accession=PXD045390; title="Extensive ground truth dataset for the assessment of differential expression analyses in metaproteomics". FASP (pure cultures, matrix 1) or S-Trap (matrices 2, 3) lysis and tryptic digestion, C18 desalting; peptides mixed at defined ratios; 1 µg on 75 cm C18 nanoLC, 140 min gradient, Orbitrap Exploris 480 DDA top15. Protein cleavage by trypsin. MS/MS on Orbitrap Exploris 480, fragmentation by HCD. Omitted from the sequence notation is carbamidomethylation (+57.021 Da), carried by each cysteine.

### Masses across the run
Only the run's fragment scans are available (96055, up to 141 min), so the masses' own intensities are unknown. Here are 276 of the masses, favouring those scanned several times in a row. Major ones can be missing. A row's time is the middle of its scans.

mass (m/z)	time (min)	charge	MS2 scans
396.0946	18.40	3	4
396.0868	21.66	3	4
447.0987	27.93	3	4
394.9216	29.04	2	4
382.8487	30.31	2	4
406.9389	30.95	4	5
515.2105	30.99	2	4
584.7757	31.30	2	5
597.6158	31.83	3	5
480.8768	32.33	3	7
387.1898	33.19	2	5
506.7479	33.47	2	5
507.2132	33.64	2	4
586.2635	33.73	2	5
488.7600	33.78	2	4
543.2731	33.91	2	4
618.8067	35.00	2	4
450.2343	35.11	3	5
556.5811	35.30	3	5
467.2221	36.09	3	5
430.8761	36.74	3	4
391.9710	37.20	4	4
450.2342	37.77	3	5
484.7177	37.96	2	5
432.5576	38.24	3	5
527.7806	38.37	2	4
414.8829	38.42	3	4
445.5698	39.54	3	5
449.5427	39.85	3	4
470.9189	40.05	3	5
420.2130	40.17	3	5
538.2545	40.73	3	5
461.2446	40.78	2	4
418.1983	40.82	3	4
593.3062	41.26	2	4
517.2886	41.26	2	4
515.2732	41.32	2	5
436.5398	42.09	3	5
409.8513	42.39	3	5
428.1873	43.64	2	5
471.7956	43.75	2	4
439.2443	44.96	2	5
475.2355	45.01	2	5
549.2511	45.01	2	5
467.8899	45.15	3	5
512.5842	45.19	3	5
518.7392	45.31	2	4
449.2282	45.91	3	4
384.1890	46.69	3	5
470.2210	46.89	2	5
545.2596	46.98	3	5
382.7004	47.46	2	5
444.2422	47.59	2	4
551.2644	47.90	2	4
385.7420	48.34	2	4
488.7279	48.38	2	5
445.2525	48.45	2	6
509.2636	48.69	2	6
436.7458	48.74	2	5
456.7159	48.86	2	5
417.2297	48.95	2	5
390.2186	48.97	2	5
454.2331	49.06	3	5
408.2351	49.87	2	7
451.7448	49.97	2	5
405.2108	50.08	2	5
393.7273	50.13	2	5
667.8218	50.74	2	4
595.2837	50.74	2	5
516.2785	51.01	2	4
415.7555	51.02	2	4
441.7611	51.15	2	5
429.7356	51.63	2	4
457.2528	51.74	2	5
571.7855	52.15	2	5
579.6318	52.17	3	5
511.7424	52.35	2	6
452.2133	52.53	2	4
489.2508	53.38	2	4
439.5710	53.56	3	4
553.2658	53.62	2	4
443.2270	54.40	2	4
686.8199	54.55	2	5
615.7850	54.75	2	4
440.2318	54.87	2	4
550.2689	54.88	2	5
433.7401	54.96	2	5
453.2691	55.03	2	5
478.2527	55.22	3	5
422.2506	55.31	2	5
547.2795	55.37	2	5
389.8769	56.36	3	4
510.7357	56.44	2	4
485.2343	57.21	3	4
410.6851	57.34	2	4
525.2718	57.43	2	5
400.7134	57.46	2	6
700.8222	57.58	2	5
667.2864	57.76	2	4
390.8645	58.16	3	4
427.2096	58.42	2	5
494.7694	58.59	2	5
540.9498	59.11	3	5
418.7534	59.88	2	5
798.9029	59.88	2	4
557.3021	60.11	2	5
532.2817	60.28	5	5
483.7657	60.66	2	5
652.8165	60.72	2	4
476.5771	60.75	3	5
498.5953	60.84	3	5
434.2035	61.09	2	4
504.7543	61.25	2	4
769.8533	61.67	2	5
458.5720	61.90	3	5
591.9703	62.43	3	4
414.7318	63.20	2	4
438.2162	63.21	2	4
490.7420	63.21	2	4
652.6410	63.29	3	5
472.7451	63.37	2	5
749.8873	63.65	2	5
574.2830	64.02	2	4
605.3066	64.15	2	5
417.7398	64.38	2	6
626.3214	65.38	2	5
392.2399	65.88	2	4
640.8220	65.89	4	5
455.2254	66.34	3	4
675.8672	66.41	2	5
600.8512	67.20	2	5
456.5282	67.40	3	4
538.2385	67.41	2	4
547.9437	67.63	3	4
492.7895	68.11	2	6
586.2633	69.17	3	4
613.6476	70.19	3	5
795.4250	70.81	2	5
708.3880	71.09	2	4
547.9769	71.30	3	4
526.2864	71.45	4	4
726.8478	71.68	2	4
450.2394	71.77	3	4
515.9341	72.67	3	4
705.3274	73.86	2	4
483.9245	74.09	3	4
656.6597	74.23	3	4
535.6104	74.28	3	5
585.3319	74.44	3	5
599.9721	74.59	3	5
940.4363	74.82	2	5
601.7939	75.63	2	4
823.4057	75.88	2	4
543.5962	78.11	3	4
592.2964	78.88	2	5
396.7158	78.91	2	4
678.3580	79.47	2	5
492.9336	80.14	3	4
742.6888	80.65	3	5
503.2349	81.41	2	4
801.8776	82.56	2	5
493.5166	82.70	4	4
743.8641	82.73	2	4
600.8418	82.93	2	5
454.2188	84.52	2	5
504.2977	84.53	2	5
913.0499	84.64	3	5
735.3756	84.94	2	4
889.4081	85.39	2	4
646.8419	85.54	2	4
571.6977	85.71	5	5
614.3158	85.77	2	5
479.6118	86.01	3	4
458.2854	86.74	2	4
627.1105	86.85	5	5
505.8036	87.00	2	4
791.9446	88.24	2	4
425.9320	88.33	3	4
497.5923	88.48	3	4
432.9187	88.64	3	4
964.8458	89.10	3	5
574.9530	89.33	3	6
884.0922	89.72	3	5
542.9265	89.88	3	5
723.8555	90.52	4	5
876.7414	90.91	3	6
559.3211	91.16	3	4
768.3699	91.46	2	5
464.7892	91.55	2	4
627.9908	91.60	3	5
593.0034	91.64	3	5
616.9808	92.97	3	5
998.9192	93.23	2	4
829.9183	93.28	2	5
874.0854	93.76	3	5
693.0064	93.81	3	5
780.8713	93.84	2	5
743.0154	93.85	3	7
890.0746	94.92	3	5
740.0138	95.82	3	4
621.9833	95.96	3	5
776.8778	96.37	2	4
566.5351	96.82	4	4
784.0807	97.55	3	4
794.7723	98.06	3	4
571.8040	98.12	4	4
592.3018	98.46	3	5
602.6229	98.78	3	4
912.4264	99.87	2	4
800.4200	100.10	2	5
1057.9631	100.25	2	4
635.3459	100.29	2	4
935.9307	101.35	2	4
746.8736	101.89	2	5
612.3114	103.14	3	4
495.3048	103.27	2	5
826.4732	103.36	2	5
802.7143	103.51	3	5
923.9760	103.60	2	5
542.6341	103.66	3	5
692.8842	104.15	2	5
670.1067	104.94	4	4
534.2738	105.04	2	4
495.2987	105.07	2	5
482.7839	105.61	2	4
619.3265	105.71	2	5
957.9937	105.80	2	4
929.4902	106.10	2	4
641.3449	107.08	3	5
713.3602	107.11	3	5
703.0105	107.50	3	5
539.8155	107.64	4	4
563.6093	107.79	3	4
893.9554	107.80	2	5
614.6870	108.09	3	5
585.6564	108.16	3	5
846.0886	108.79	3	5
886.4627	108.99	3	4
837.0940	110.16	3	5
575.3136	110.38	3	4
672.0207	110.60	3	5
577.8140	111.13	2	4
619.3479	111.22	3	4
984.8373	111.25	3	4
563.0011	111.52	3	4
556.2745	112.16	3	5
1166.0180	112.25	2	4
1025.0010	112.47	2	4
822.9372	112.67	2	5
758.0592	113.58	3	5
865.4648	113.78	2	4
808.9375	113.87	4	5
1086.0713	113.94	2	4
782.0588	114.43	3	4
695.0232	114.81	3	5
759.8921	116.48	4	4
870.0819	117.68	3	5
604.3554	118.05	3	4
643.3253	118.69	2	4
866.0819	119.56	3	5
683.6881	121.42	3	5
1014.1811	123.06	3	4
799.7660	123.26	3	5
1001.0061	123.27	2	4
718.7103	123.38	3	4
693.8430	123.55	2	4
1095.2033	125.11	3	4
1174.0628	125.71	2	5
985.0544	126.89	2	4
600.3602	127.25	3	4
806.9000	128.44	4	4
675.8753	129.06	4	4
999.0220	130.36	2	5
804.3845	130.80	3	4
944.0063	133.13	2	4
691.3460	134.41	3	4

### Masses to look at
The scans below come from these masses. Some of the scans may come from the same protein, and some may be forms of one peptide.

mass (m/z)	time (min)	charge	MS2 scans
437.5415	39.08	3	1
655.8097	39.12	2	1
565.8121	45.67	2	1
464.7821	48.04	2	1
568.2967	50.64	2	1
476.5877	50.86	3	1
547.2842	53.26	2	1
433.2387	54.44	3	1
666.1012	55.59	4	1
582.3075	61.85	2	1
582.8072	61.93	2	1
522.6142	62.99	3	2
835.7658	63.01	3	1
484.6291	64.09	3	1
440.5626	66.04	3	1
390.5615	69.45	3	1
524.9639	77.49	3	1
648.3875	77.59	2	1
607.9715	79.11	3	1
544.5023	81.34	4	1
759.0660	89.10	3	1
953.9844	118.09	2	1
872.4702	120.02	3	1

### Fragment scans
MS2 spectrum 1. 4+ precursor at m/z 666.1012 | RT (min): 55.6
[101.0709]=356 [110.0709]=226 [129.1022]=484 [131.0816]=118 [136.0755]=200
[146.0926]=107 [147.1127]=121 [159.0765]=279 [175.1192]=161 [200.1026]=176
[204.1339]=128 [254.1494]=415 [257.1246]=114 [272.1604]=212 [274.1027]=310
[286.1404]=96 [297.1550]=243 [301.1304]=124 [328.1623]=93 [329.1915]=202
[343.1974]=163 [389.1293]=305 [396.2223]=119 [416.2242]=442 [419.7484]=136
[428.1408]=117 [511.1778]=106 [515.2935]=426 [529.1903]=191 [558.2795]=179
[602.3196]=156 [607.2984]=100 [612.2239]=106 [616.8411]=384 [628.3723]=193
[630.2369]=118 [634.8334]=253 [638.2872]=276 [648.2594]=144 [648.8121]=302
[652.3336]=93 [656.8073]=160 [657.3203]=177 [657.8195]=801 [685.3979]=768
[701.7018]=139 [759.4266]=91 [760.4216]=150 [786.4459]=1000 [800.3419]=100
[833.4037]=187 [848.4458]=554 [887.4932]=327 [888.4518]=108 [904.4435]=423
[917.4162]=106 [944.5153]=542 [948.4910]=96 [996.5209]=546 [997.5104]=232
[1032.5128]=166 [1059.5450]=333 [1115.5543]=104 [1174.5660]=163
Ranking:
  GTLAAQQPAQPTQHPPAEPLPAERR	very likely
Peak annotations:
175.1192,y1
419.7484,y7(2+)
616.8411,y11(2+)
848.4458,y15(2+)
996.5209,y18(2+)
159.0765,b2
272.1604,b3
343.1974,b4
254.1494,b3-H2O
396.2223,b5-H2O
948.4910,b10-H2O
131.0816,a2
297.1550,int. QPA
328.1623,int. AQQ
101.0709,immonium Q
110.0709,immonium H
Looks chimeric with: TGDDGTTGLVSGPR, 2+, precursor 666.82. Ions: b3 274.1027, y3 329.1915, b4 389.1293, y4 416.2242, y5 515.2935, y7 685.3979, y8 786.4459, y9 887.4932, b10 917.4162, y10 944.5153, y11 1059.5450, y12 1174.5660

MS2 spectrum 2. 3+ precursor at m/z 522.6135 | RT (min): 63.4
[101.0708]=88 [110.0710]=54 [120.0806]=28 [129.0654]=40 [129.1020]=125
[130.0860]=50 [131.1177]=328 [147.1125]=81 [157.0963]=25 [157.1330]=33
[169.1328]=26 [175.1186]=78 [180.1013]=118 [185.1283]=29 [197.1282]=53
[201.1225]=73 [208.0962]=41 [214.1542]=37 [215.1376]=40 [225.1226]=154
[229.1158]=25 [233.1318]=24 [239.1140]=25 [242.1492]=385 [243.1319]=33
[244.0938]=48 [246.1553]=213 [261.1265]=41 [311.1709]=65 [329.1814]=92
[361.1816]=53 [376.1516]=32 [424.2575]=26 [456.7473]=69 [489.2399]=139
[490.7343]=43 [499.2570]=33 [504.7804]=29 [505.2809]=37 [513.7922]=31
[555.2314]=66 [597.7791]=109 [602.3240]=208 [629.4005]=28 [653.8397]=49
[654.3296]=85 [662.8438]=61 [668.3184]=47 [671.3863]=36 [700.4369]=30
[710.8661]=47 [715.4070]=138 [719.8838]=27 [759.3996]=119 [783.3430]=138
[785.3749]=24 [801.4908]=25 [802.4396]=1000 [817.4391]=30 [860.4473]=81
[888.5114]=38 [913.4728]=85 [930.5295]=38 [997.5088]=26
Ranking:
  GALEVVHTPEGSTLR	very likely
Peak annotations:
175.1186,y1
759.3996,y7
860.4473,y8
997.5088,y9
499.2570,y9(2+)
662.8438,y12(2+)
129.0654,b2
242.1492,b3
653.8397,y12-H2O(2+)
654.3296,y12-NH3(2+)
710.8661,y13-NH3(2+)
101.0708,a2
214.1542,a3
110.0710,immonium H
Looks chimeric with: LQSLLQDAR, 2+, precursor 522.29. Ions: y2 246.1553, b3 329.1814, y3 361.1816, y4 489.2399, y5 602.3240, y6 715.4070, y7 802.4396

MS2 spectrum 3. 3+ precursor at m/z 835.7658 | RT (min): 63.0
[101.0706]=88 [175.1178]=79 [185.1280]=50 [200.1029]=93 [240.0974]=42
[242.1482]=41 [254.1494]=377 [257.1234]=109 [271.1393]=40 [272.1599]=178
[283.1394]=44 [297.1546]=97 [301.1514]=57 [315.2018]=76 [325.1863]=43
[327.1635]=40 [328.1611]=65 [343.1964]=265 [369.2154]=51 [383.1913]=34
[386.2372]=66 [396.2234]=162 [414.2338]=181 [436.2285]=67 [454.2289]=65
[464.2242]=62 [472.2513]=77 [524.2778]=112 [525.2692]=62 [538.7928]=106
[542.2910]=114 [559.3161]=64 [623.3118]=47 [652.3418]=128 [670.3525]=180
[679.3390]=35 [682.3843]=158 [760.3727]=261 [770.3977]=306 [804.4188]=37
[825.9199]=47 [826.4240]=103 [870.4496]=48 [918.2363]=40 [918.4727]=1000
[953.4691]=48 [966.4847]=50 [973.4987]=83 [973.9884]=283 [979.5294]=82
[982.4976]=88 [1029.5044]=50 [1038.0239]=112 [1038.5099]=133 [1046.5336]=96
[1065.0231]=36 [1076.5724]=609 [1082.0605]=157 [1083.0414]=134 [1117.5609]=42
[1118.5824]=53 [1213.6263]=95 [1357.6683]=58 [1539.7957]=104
Relative to scan 1, this peptide measures about 156.10 Da lighter. Shared peaks include that scan's b3, b4 and y1. Moved by the same mass, divided by the ion's charge: scan 1's y11(2+) to 538.7928 (y10(2+) here), y15(2+) to 770.3977 (y14(2+) here), y18(2+) to 918.4727 (y17(2+) here).
Ranking:
  GTLAAQQPAQPTQHPPAEPLPAER	near certain
Peak annotations:
175.1178,y1
472.2513,y4
682.3843,y6
979.5294,y9
1076.5724,y10
538.7928,y10(2+)
1213.6263,y11
1539.7957,y14
770.3977,y14(2+)
918.4727,y17(2+)
982.4976,y18(2+)
1046.5336,y19(2+)
1082.0605,y20(2+)
1117.5609,y21(2+)
272.1599,b3
343.1964,b4
414.2338,b5
542.2910,b6
670.3525,b7
966.4847,b10
825.9199,y15-NH3(2+)
973.4987,y18-H2O(2+)
973.9884,y18-NH3(2+)
1038.0239,y19-NH3(2+)
254.1494,b3-H2O
325.1863,b4-H2O
396.2234,b5-H2O
524.2778,b6-H2O
525.2692,b6-NH3
652.3418,b7-H2O
315.2018,a4
386.2372,a5
185.1280,int. LA
200.1029,int. AQ
257.1234,int. QQ
271.1393,int. AAQ
297.1546,int. QPA
327.1635,int. QPT
328.1611,int. AQQ
464.2242,int. PTQH
623.3118,int. PAQPTQ
101.0706,immonium Q

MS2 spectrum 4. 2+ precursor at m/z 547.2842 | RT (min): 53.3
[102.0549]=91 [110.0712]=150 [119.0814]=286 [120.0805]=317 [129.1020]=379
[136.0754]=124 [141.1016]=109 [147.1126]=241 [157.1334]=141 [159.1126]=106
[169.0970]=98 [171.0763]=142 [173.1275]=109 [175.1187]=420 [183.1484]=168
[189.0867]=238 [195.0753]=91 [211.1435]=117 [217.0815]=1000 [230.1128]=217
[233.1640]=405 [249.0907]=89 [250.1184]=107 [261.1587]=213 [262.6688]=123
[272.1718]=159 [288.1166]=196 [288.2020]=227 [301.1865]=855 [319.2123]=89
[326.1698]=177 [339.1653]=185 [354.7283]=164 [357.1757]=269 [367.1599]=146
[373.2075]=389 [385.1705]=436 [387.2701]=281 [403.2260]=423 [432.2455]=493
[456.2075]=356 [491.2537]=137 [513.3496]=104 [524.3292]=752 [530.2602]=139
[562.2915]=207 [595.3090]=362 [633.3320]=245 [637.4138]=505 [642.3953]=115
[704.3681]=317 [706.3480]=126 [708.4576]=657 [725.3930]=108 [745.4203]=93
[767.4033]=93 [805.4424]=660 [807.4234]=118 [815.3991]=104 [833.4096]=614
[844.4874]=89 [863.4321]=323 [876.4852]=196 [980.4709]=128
Ranking:
  IFEAAAATGSR	near certain
Peak annotations:
175.1187,y1
491.2537,y5
562.2915,y6
633.3320,y7
704.3681,y8
833.4096,y9
980.4709,y10
261.1587,b2
815.3991,y9-H2O
233.1640,a2
102.0549,immonium E
120.0805,immonium F
Looks chimeric with: TDAPIYPSTK, 2+, precursor 546.78. Ions: y1 147.1126, b2 217.0815, b3 288.1166, b4 385.1705, y4 432.2455, y5 595.3090, y7 805.4424, y8 876.4852

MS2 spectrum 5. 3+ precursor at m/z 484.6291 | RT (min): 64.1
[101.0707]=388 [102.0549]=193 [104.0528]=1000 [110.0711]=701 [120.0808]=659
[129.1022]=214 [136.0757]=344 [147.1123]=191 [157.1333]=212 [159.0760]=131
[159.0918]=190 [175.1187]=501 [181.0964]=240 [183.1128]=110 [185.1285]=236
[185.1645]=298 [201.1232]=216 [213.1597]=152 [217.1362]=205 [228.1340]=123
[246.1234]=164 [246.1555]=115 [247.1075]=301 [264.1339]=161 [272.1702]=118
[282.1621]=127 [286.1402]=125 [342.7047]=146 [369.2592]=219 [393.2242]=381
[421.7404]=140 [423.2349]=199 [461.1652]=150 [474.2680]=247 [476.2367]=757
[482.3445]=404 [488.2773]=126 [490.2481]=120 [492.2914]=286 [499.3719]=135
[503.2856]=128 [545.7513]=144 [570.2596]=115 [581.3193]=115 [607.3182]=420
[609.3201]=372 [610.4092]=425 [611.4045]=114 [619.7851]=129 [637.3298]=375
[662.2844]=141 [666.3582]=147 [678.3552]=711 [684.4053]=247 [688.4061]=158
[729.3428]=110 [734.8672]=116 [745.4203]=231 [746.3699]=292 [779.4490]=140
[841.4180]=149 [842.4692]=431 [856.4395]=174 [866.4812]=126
Ranking:
  RVILQPGSEVVVR	near certain
Peak annotations:
175.1187,y1
688.4061,y6
745.4203,y7
842.4692,y8
421.7404,y8(2+)
369.2592,b3
482.3445,b4
610.4092,b5
120.0808,b2-NH3(2+)
101.0707,immonium Q
102.0549,immonium E
Looks chimeric with: QYADVFAR, 2+, precursor 485.24. Ions: y2 246.1555, y3 393.2242, y4 492.2914, y5 607.3182, y6 678.3552, y7 841.4180

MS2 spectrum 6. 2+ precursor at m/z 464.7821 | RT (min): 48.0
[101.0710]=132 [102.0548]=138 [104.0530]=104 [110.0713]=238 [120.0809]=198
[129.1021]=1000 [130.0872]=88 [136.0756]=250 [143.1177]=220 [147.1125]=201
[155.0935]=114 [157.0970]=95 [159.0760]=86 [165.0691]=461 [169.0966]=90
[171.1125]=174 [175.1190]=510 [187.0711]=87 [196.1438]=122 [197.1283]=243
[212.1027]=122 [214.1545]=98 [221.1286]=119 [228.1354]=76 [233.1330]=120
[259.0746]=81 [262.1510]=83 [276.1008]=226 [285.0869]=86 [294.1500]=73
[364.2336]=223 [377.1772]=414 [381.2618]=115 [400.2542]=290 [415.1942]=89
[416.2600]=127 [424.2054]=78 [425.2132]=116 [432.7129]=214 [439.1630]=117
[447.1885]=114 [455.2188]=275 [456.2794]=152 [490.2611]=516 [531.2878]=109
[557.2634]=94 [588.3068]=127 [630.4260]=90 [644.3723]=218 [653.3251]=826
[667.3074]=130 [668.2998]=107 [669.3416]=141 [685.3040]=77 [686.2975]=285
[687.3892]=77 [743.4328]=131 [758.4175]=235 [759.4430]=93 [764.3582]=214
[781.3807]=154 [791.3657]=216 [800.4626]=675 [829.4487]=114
Ranking:
  KGVLDLQR	very likely
Peak annotations:
175.1190,y1
416.2600,y3
531.2878,y4
644.3723,y5
800.4626,y7
169.0966,b2-NH3
101.0710,immonium Q
Looks chimeric with: M(ox)QYLSDR, 2+, precursor 464.71. Ions: b2 276.1008, y3 377.1772, b3 439.1630, y4 490.2611, y5 653.3251, y6 781.3807

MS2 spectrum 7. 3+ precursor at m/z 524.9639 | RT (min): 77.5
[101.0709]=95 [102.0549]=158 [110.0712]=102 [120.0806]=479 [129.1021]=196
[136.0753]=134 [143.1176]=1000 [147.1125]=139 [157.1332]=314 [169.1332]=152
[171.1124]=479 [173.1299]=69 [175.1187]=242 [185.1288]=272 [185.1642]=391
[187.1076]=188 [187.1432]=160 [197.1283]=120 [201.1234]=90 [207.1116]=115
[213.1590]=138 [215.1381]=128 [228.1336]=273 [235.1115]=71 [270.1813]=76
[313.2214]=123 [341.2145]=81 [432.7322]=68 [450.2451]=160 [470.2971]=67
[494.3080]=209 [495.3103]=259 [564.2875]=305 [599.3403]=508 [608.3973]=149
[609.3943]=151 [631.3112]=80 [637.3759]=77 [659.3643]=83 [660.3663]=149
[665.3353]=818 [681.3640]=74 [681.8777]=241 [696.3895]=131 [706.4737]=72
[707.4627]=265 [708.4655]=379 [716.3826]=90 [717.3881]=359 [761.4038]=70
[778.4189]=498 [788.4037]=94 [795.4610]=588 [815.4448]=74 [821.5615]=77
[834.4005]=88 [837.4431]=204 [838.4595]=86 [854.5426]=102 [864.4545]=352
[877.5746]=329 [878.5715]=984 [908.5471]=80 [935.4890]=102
Ranking:
  KIEVEPVITNFQR	near certain
Peak annotations:
175.1187,y1
450.2451,y3
564.2875,y4
665.3353,y5
778.4189,y6
470.2971,b4
599.3403,b5
696.3895,b6
795.4610,b7
908.5471,b8
101.0709,immonium Q
102.0549,immonium E
120.0806,immonium F

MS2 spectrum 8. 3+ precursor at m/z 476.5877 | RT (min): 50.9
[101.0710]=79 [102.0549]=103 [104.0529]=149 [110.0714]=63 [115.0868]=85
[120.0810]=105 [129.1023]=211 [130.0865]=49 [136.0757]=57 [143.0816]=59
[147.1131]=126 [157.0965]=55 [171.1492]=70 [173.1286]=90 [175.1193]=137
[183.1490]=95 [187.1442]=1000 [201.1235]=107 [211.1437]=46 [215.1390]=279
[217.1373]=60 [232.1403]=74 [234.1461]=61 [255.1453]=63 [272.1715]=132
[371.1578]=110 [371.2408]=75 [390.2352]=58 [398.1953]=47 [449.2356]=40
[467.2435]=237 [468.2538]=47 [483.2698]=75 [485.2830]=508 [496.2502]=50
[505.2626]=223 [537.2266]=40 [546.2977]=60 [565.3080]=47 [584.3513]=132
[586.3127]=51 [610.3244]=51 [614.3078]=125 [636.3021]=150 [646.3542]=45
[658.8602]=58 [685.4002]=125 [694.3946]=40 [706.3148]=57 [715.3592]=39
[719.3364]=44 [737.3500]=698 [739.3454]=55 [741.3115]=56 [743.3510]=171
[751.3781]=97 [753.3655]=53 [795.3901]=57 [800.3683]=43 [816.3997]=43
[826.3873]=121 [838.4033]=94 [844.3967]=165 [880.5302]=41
Ranking:
  AARPSMETVNVPR	near certain
Peak annotations:
175.1193,y1
272.1715,y2
371.2408,y3
485.2830,y4
584.3513,y5
685.4002,y6
143.0816,b2
483.2698,b5
614.3078,b6
743.3510,b7
844.3967,b8
255.1453,y2-NH3
468.2538,y4-NH3
826.3873,b8-H2O
115.0868,a2
586.3127,a6
715.3592,a7
816.3997,a8
102.0549,immonium E
104.0529,immonium M

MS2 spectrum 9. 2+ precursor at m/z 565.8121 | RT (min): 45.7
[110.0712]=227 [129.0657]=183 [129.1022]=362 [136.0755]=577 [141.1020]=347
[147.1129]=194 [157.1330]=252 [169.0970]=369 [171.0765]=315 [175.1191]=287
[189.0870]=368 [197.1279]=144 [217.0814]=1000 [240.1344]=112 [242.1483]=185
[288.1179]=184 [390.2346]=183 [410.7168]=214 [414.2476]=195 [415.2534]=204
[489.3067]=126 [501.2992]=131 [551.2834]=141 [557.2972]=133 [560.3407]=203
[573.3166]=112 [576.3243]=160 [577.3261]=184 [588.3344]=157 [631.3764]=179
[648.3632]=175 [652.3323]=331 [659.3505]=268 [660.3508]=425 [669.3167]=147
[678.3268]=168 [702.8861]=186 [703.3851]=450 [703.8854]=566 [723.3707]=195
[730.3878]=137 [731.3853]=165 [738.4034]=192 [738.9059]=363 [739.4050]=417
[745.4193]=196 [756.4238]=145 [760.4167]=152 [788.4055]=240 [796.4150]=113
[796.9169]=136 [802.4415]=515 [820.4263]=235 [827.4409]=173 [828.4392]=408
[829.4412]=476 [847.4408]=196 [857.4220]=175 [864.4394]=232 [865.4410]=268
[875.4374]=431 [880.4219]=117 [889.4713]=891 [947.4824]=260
Ranking:
  AGLSGNAAVAATK	near certain
Peak annotations:
147.1129,y1
390.2346,y4
489.3067,y5
560.3407,y6
631.3764,y7
745.4193,y8
802.4415,y9
889.4713,y10
129.0657,b2
242.1483,b3
129.1022,y1-H2O
723.3707,b9-H2O
557.2972,precursor-NH3(2+)
Looks chimeric with: YTGRPAAASPATGLM(ox)SK, 3+, precursor 565.62. Ions: y5 551.2834, y6 652.3323, b8 788.4055, y8 820.4263, b9 875.4374

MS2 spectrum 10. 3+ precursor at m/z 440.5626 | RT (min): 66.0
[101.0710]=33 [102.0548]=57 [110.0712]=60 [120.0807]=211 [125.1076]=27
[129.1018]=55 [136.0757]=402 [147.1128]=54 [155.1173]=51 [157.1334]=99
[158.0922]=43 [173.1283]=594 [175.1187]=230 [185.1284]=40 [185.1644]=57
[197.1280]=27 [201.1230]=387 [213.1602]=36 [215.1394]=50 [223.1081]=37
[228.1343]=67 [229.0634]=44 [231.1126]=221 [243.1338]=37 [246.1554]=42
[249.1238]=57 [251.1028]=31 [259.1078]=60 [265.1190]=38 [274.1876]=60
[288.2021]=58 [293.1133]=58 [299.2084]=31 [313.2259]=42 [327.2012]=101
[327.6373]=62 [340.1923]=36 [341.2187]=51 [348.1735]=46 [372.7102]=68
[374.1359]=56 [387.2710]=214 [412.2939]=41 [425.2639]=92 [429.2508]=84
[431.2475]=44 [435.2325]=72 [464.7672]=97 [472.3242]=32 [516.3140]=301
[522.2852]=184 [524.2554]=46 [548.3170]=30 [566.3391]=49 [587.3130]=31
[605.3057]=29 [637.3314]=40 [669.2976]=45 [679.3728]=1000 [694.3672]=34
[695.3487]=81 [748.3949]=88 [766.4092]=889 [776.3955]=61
Ranking:
  EFDAIRDNLAR	near certain
Peak annotations:
175.1187,y1
246.1554,y2
372.7102,y6(2+)
429.2508,y7(2+)
464.7672,y8(2+)
522.2852,y9(2+)
158.0922,y1-NH3
587.3130,y10-NH3(2+)
259.1078,b2-H2O
374.1359,b3-H2O
102.0548,a1
249.1238,a2
120.0807,immonium F

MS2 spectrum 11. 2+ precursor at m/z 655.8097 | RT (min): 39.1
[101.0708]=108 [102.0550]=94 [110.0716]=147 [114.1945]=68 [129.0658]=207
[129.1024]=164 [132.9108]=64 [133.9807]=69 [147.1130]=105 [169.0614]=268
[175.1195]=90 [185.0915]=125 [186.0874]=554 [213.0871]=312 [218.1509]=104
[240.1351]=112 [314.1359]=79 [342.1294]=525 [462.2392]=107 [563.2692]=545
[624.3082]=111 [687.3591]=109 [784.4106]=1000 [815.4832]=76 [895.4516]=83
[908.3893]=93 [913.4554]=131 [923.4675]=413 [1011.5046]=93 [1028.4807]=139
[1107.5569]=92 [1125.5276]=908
Ranking:
  GQPDEPGFGHAAK	near certain
Peak annotations:
147.1130,y1
218.1509,y2
687.3591,y7
784.4106,y8
913.4554,y9
1028.4807,y10
1125.5276,y11
563.2692,y11(2+)
186.0874,b2
129.1024,y1-H2O
895.4516,y9-H2O
169.0614,b2-NH3
185.0915,int. PD-CO
213.0871,int. PD
342.1294,int. PDE
101.0708,immonium Q
102.0550,immonium E
110.0716,immonium H

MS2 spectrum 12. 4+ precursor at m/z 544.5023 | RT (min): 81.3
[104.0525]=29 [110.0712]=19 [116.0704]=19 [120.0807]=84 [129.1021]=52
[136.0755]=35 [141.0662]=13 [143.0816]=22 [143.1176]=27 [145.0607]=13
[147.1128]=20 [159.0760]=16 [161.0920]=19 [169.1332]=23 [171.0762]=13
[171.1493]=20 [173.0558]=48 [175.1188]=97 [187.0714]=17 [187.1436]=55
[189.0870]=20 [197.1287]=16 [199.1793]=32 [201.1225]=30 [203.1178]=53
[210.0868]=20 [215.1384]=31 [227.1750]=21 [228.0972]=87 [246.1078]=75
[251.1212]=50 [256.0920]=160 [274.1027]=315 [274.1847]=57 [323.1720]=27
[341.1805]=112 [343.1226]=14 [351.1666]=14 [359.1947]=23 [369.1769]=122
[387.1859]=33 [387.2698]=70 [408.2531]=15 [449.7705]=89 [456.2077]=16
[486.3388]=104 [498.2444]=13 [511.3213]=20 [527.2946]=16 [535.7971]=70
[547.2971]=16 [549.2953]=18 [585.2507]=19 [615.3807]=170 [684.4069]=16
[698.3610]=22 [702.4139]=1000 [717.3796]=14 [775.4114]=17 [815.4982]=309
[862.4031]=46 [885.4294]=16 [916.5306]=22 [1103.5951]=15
Ranking: no peptide assigned
Seems to contain ions of: DGTISEVLVR, 2+, precursor 544.80. Ions: b2 173.0558, y1 175.1188, b3 274.1027, b4 387.1859, y3 387.2698, y4 486.3388, y5 615.3807, y6 702.4139, y7 815.4982

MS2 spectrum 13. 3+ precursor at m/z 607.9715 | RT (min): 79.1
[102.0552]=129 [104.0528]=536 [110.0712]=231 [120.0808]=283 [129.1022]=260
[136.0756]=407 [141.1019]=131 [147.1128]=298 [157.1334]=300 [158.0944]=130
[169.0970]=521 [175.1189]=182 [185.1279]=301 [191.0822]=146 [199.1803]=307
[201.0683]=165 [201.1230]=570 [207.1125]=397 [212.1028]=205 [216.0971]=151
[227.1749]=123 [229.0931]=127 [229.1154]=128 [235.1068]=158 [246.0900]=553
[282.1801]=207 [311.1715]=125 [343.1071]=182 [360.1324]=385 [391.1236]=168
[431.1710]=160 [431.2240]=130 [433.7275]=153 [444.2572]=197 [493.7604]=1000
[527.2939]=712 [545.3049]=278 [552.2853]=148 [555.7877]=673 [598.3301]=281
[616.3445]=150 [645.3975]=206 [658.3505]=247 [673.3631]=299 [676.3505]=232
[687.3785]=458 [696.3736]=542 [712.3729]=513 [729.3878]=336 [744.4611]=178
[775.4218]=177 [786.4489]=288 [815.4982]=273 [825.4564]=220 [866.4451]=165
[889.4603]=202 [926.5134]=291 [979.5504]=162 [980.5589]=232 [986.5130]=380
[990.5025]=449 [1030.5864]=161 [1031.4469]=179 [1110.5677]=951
Ranking:
  MNNAPAIPFHAGPELSR	near certain
Peak annotations:
175.1189,y1
658.3505,y6
729.3878,y7
866.4451,y8
433.7275,y8(2+)
1110.5677,y10
555.7877,y10(2+)
696.3736,y13(2+)
246.0900,b2
360.1324,b3
431.1710,b4
158.0944,y1-NH3
343.1071,b3-NH3
282.1801,int. PAI
102.0552,immonium E
104.0528,immonium M
110.0712,immonium H
120.0808,immonium F
Looks chimeric with: LLGM(ox)IQTPATR, 2+, precursor 608.84. Ions: b2 227.1749, y4 444.2572, y5 545.3049, y6 673.3631, y7 786.4489, y9 990.5025

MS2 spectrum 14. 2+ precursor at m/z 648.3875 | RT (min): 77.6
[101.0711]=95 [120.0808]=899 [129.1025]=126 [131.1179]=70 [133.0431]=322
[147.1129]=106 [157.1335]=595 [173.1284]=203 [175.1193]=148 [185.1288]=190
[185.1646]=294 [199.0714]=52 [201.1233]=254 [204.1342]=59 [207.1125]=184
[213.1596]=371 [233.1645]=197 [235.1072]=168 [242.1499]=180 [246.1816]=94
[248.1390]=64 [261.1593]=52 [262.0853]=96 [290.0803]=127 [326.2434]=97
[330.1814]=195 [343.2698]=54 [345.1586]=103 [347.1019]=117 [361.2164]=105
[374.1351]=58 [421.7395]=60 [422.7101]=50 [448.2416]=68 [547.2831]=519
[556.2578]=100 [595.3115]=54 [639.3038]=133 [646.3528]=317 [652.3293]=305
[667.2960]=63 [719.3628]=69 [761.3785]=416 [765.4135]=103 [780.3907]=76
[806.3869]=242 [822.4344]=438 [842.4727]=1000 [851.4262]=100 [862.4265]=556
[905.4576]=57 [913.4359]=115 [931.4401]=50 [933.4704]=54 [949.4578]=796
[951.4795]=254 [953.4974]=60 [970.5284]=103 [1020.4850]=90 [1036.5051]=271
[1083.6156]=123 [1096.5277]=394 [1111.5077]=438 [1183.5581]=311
Relative to scan 5, this peptide measures about 156.11 Da lighter. Shared peaks include that scan's y1, y8 and y8(2+). Moved by the same mass: that scan's b3 to 213.1596 (b2 here), b4 to 326.2434 (b3 here).
Ranking:
  VILQPGSEVVVR	very likely
Peak annotations:
175.1193,y1
842.4727,y8
421.7395,y8(2+)
970.5284,y9
1083.6156,y10
213.1596,b2
326.2434,b3
953.4974,y9-NH3
185.1646,a2
101.0711,immonium Q
Looks chimeric with: LSFSTDVGESVR, 2+, precursor 648.83. Ions: b2 201.1233, y3 361.2164, y5 547.2831, y6 646.3528, y7 761.3785, y8 862.4265, y9 949.4578, y10 1096.5277, y11 1183.5581

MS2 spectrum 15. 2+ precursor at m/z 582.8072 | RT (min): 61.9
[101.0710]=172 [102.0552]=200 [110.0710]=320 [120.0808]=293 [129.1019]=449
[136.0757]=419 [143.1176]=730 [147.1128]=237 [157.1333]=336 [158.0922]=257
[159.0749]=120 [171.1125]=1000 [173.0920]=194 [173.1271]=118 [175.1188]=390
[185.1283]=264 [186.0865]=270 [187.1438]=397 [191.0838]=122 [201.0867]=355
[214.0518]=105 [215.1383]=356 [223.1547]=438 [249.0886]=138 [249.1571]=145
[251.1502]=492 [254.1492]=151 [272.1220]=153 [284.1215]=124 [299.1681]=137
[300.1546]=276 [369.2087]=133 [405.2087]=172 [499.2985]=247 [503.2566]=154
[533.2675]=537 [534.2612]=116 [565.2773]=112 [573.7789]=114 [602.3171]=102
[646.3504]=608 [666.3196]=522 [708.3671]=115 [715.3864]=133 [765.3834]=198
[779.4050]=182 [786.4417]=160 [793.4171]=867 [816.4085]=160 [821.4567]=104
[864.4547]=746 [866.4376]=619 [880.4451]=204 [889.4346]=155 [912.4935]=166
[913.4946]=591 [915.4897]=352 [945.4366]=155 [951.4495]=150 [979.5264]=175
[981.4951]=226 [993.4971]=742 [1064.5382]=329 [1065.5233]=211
Ranking:
  VAEAFIQTER at M+1	near certain
Peak annotations:
175.1188,y1
405.2087,y3
533.2675,y4
646.3504,y5
793.4171,y6
864.4547,y7
993.4971,y8
1064.5382,y9
171.1125,b2
300.1546,b3
158.0922,y1-NH3
143.1176,a2
272.1220,int. AEA
101.0710,immonium Q
102.0552,immonium E
120.0808,immonium F

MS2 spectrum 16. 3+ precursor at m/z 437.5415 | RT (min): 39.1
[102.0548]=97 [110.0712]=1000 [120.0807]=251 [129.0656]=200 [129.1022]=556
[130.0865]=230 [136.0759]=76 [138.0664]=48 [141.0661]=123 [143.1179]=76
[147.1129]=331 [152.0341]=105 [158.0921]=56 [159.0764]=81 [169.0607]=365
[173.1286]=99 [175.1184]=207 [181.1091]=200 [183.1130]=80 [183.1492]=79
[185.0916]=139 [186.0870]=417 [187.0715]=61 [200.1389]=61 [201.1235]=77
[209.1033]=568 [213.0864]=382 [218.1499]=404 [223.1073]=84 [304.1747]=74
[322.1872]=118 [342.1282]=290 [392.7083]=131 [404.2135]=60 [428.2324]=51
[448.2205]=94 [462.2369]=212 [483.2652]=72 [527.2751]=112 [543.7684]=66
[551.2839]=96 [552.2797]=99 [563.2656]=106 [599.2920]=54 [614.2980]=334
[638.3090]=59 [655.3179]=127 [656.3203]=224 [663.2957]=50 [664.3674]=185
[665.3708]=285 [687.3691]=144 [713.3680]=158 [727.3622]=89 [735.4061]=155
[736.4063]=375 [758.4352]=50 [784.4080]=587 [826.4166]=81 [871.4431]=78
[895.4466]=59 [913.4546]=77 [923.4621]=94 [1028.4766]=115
Same neutral mass as scan 11, at another charge and at about the same time. Shared peaks include that scan's b2, y1, y2, y8, y9, y10 and y11(2+).
Ranking:
  GQPDEPGFGHAAK	near certain
Peak annotations:
147.1129,y1
218.1499,y2
483.2652,y5
784.4080,y8
392.7083,y8(2+)
913.4546,y9
1028.4766,y10
563.2656,y11(2+)
186.0870,b2
129.1022,y1-H2O
130.0865,y1-NH3
200.1389,y2-H2O
201.1235,y2-NH3
895.4466,y9-H2O
448.2205,y9-H2O(2+)
169.0607,b2-NH3
158.0921,a2
342.1282,int. PDE
102.0548,immonium E
110.0712,immonium H
120.0807,immonium F
Looks chimeric with: HAIFGEAK, 2+, precursor 436.73. Ions: b2 209.1033, b3 322.1872, y4 404.2135, y5 551.2839, b6 655.3179, y6 664.3674, y7 735.4061

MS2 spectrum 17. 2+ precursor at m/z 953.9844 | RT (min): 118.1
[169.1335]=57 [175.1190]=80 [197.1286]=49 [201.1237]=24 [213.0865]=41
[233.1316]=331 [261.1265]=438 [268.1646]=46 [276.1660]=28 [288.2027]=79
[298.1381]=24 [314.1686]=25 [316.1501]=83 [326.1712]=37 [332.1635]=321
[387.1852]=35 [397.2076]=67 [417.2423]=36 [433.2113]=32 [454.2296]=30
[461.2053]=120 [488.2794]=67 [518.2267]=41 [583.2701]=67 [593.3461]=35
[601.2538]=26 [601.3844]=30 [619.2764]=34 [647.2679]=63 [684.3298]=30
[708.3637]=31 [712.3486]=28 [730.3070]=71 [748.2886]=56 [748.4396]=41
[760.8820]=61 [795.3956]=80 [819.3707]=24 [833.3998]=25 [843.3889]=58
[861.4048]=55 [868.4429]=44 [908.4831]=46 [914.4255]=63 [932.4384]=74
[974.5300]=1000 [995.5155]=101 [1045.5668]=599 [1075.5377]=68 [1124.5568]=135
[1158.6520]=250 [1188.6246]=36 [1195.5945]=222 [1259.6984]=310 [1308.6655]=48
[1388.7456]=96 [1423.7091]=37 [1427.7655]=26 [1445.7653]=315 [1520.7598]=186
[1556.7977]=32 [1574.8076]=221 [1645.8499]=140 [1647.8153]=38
Ranking:
  LSDAPDIAESLSDFAVTR	very likely
Peak annotations:
175.1190,y1
276.1660,y2
593.3461,y5
708.3637,y6
795.3956,y7
908.4831,y8
995.5155,y9
1124.5568,y10
1195.5945,y11
1308.6655,y12
1423.7091,y13
1520.7598,y14
760.8820,y14(2+)
201.1237,b2
316.1501,b3
387.1852,b4
712.3486,b7
298.1381,b3-H2O
Looks chimeric with: M(ox)LAEGETLAPEFLAEIR, 2+, precursor 953.48. Ions: b2 261.1265, y2 288.2027, b3 332.1635, y3 417.2423, b4 461.2053, y4 488.2794, b5 518.2267, b6 647.2679, y6 748.4396, b8 861.4048, b9 932.4384, y8 974.5300, y9 1045.5668, y10 1158.6520, y11 1259.6984, y12 1388.7456, y13 1445.7653, y14 1574.8076, y15 1645.8499

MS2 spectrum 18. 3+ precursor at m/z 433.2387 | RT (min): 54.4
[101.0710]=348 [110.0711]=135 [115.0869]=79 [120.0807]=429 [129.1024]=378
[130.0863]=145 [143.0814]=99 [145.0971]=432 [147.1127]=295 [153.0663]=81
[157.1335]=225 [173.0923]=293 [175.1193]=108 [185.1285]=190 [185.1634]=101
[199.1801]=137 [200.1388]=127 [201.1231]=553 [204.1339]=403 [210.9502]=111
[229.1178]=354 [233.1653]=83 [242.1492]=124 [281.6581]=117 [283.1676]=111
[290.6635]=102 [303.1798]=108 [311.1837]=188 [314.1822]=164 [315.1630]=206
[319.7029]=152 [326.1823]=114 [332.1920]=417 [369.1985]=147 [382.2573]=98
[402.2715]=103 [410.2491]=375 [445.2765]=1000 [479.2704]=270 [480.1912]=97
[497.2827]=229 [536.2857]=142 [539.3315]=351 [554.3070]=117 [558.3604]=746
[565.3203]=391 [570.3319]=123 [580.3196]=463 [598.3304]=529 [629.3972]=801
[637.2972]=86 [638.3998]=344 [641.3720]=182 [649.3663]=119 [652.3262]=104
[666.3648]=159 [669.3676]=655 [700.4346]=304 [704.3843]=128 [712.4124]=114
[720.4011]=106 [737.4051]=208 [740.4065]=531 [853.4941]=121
Ranking:
  TAQFLATPVHGR	near certain
Peak annotations:
175.1193,y1
369.1985,y3
565.3203,y5
283.1676,y5(2+)
666.3648,y6
737.4051,y7
173.0923,b2
554.3070,y10-H2O(2+)
145.0971,a2
101.0710,immonium Q
110.0711,immonium H
120.0807,immonium F
Looks chimeric with: RPGVSTAALLQGK, 3+, precursor 433.26. Ions: y1 147.1127, y2 204.1339, b3 311.1837, y3 332.1920, b4 410.2491, y4 445.2765, b5 497.2827, y5 558.3604, b6 598.3304, y6 629.3972, b7 669.3676, y7 700.4346, b8 740.4065, b9 853.4941

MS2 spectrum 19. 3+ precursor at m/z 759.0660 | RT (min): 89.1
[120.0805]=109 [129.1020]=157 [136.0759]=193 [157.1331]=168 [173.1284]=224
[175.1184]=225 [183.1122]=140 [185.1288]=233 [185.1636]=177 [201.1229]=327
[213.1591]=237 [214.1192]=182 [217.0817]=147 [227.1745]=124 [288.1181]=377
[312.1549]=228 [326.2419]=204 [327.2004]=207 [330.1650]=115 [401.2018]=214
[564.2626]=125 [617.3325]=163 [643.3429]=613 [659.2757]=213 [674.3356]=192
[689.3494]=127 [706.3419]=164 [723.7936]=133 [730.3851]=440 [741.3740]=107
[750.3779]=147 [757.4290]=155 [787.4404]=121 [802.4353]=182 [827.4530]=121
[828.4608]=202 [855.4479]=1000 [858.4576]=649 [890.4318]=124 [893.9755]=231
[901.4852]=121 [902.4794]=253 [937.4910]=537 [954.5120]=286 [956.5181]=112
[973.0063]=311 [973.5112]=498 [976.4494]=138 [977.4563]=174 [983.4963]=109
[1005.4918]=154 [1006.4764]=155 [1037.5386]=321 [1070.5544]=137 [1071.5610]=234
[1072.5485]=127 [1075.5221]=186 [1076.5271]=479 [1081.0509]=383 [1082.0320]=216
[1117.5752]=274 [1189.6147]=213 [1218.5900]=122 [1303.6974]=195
Ranking:
  ISEASAPFGERDIVITNVAER at M+1	very likely
Peak annotations:
175.1184,y1
689.3494,y6
802.4353,y7
858.4576,y15(2+)
893.9755,y16(2+)
937.4910,y17(2+)
973.0063,y18(2+)
1037.5386,y19(2+)
1081.0509,y20(2+)
201.1229,b2
330.1650,b3
401.2018,b4
183.1122,b2-H2O
312.1549,b3-H2O
173.1284,a2
288.1181,int. SEA
326.2419,int. IVI
120.0805,immonium F
973.5112,y18(2+) M+1

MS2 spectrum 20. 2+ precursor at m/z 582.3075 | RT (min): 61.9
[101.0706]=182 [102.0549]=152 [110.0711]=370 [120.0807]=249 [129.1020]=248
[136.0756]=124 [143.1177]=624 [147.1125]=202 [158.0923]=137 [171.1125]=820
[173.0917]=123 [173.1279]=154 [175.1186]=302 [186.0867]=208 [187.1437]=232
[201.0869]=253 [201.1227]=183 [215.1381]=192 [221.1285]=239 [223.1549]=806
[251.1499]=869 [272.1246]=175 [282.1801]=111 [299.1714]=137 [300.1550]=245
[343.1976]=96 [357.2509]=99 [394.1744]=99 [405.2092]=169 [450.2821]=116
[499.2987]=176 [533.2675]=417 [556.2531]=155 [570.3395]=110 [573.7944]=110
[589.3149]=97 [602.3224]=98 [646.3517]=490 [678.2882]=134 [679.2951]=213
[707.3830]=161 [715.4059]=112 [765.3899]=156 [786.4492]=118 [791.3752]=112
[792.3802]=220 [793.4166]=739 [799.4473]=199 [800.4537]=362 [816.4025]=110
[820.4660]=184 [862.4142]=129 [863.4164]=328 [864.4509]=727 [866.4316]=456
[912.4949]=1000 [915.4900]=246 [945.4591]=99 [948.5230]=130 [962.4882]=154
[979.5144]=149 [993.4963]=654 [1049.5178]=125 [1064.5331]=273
Ranking:
  VAEAFIQTER	near certain
Peak annotations:
175.1186,y1
405.2092,y3
533.2675,y4
646.3517,y5
793.4166,y6
864.4509,y7
993.4963,y8
1064.5331,y9
171.1125,b2
300.1550,b3
158.0923,y1-NH3
143.1177,a2
573.7944,precursor-NH3(2+)
272.1246,int. AEA
343.1976,int. IQT
101.0706,immonium Q
102.0549,immonium E
120.0807,immonium F

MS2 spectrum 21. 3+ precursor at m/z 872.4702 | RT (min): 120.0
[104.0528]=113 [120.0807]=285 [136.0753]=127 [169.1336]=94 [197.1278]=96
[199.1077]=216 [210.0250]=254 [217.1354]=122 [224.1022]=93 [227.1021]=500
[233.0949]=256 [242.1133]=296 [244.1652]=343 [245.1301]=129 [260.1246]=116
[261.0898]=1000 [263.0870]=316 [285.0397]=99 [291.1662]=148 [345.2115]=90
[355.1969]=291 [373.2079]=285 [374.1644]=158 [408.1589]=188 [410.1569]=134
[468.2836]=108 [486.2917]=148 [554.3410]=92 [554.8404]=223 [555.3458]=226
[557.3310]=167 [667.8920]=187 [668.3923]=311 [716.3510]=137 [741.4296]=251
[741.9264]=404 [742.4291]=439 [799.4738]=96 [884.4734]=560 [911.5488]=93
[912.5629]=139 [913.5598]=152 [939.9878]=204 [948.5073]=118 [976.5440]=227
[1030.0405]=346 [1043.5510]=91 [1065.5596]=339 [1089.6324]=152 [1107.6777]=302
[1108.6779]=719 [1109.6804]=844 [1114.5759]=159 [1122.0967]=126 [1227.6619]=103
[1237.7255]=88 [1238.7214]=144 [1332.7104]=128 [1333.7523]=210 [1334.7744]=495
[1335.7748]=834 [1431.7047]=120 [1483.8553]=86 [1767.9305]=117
Ranking:
  ASTLLAYQPMQALLALERPAADGSK	very likely
Peak annotations:
291.1662,y3
1043.5510,y10
1114.5759,y11
1227.6619,y12
1767.9305,y17
884.4734,y17(2+)
948.5073,y18(2+)
1030.0405,y19(2+)
1065.5596,y20(2+)
1122.0967,y21(2+)
260.1246,b3
373.2079,b4
486.2917,b5
557.3310,b6
939.9878,y18-NH3(2+)
242.1133,b3-H2O
355.1969,b4-H2O
468.2836,b5-H2O
345.2115,a4
104.0528,immonium M
136.0753,immonium Y

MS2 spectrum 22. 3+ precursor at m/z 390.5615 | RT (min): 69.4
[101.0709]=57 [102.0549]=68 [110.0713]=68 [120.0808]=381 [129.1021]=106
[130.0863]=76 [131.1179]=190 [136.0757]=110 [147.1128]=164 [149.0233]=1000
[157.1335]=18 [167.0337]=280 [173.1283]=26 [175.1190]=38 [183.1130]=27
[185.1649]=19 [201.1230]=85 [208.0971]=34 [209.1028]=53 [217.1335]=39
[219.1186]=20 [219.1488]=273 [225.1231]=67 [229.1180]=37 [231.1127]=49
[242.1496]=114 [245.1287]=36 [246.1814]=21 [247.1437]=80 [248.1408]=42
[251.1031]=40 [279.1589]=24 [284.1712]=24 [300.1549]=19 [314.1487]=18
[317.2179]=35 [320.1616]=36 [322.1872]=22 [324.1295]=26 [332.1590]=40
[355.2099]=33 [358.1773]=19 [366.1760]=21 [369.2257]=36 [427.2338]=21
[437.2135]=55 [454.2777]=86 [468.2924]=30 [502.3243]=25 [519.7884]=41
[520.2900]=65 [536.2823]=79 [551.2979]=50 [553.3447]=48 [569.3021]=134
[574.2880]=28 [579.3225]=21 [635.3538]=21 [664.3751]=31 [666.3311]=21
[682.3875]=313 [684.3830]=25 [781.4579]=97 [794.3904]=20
Ranking:
  LQFVLDHAVK	near certain
Peak annotations:
147.1128,y1
246.1814,y2
317.2179,y3
454.2777,y4
569.3021,y5
682.3875,y6
781.4579,y7
242.1496,b2
427.2338,b7(2+)
129.1021,y1-H2O
130.0863,y1-NH3
551.2979,y5-H2O
664.3751,y6-H2O
519.7884,y9-H2O(2+)
225.1231,b2-NH3
324.1295,int. DHA
366.1760,int. LDH
437.2135,int. LDHA
101.0709,immonium Q
110.0713,immonium H
120.0808,immonium F

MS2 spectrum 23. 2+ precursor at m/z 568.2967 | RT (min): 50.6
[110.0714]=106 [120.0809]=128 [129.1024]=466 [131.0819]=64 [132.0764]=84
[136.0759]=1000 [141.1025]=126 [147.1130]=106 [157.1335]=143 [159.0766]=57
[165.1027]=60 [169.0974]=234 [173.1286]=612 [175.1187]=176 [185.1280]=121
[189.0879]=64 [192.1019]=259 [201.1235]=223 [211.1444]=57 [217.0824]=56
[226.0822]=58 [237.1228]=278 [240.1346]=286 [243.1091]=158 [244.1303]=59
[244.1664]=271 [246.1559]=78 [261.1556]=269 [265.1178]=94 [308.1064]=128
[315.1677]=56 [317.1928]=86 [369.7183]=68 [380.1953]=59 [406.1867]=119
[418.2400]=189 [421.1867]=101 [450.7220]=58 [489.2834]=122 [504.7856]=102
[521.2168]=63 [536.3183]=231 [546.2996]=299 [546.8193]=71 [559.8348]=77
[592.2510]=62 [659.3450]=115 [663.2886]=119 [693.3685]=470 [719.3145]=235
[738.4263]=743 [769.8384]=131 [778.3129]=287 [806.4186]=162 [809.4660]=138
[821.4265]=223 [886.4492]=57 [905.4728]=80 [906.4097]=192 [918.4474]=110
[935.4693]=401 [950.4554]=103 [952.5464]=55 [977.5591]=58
Ranking:
  SLNQFQTAAR	near certain
Peak annotations:
175.1187,y1
246.1559,y2
317.1928,y3
418.2400,y4
546.2996,y5
693.3685,y6
821.4265,y7
935.4693,y8
201.1235,b2
315.1677,b3
918.4474,y8-NH3
173.1286,a2
244.1303,int. TAA
120.0809,immonium F
Looks chimeric with: YTSEDSLKDAADCAR, 3+, precursor 567.92. Ions: b2 265.1178, y3 406.1867, y4 521.2168, y5 592.2510, y6 663.2886, y7 778.3129, y8 906.4097

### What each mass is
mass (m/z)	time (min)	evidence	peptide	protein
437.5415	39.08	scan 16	GQPDEPGFGHAAK	thuB
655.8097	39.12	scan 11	GQPDEPGFGHAAK	thuB
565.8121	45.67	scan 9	AGLSGNAAVAATK	celD
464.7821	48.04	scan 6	KGVLDLQR	celD
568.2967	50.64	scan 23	SLNQFQTAAR	celD
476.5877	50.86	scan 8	AARPSMETVNVPR	celD
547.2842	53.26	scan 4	IFEAAAATGSR	celD
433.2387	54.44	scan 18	TAQFLATPVHGR	GerE family transcriptional regulator (Q1MLI2)
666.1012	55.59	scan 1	GTLAAQQPAQPTQHPPAEPLPAERR	celD
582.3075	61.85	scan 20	VAEAFIQTER	celD
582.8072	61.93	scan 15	VAEAFIQTER at M+1	celD
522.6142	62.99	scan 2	GALEVVHTPEGSTLR	thuB
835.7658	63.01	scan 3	GTLAAQQPAQPTQHPPAEPLPAER	celD
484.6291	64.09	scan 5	RVILQPGSEVVVR	celD
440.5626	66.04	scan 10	EFDAIRDNLAR	celD
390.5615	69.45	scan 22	LQFVLDHAVK	thuB
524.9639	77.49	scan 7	KIEVEPVITNFQR	thuB
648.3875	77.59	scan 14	VILQPGSEVVVR	celD
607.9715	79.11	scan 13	MNNAPAIPFHAGPELSR	GerE family transcriptional regulator (Q1MLI2)
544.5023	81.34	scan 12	unlabelled	-
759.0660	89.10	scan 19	ISEASAPFGERDIVITNVAER at M+1	GerE family transcriptional regulator (Q1MLI2)
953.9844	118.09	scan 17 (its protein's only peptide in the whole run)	LSDAPDIAESLSDFAVTR	Acetyltransferase (Q1MA78) (rests on one peptide)
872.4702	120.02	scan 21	ASTLLAYQPMQALLALERPAADGSK	celD

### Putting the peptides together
- Scans 1, 3, 4, 5, 6, 8, 9, 10, 14, 15, 20, 21 and 23: 12 peptides of Cellulose synthase protein (celD, Q1MIR6, Rhizobium johnstonii). These scans cover residues 220-229, 257-292, 440-449, 479-486, 516-565, 633-645 and 714-724 of its 743 residues.
- Scans 2, 7, 11, 16 and 22: 4 peptides of GFO/IDH/MocA sugar uptake related protein (thuB, Q1M563, Rhizobium johnstonii). These scans cover residues 267-281, 295-307 and 315-337 of its 345 residues.
- Scans 13, 18 and 19: 3 peptides of GerE family transcriptional regulator (RL0677, Q1MLI2, Rhizobium johnstonii). These scans cover residues 1-17, 45-65 and 85-96 of its 234 residues.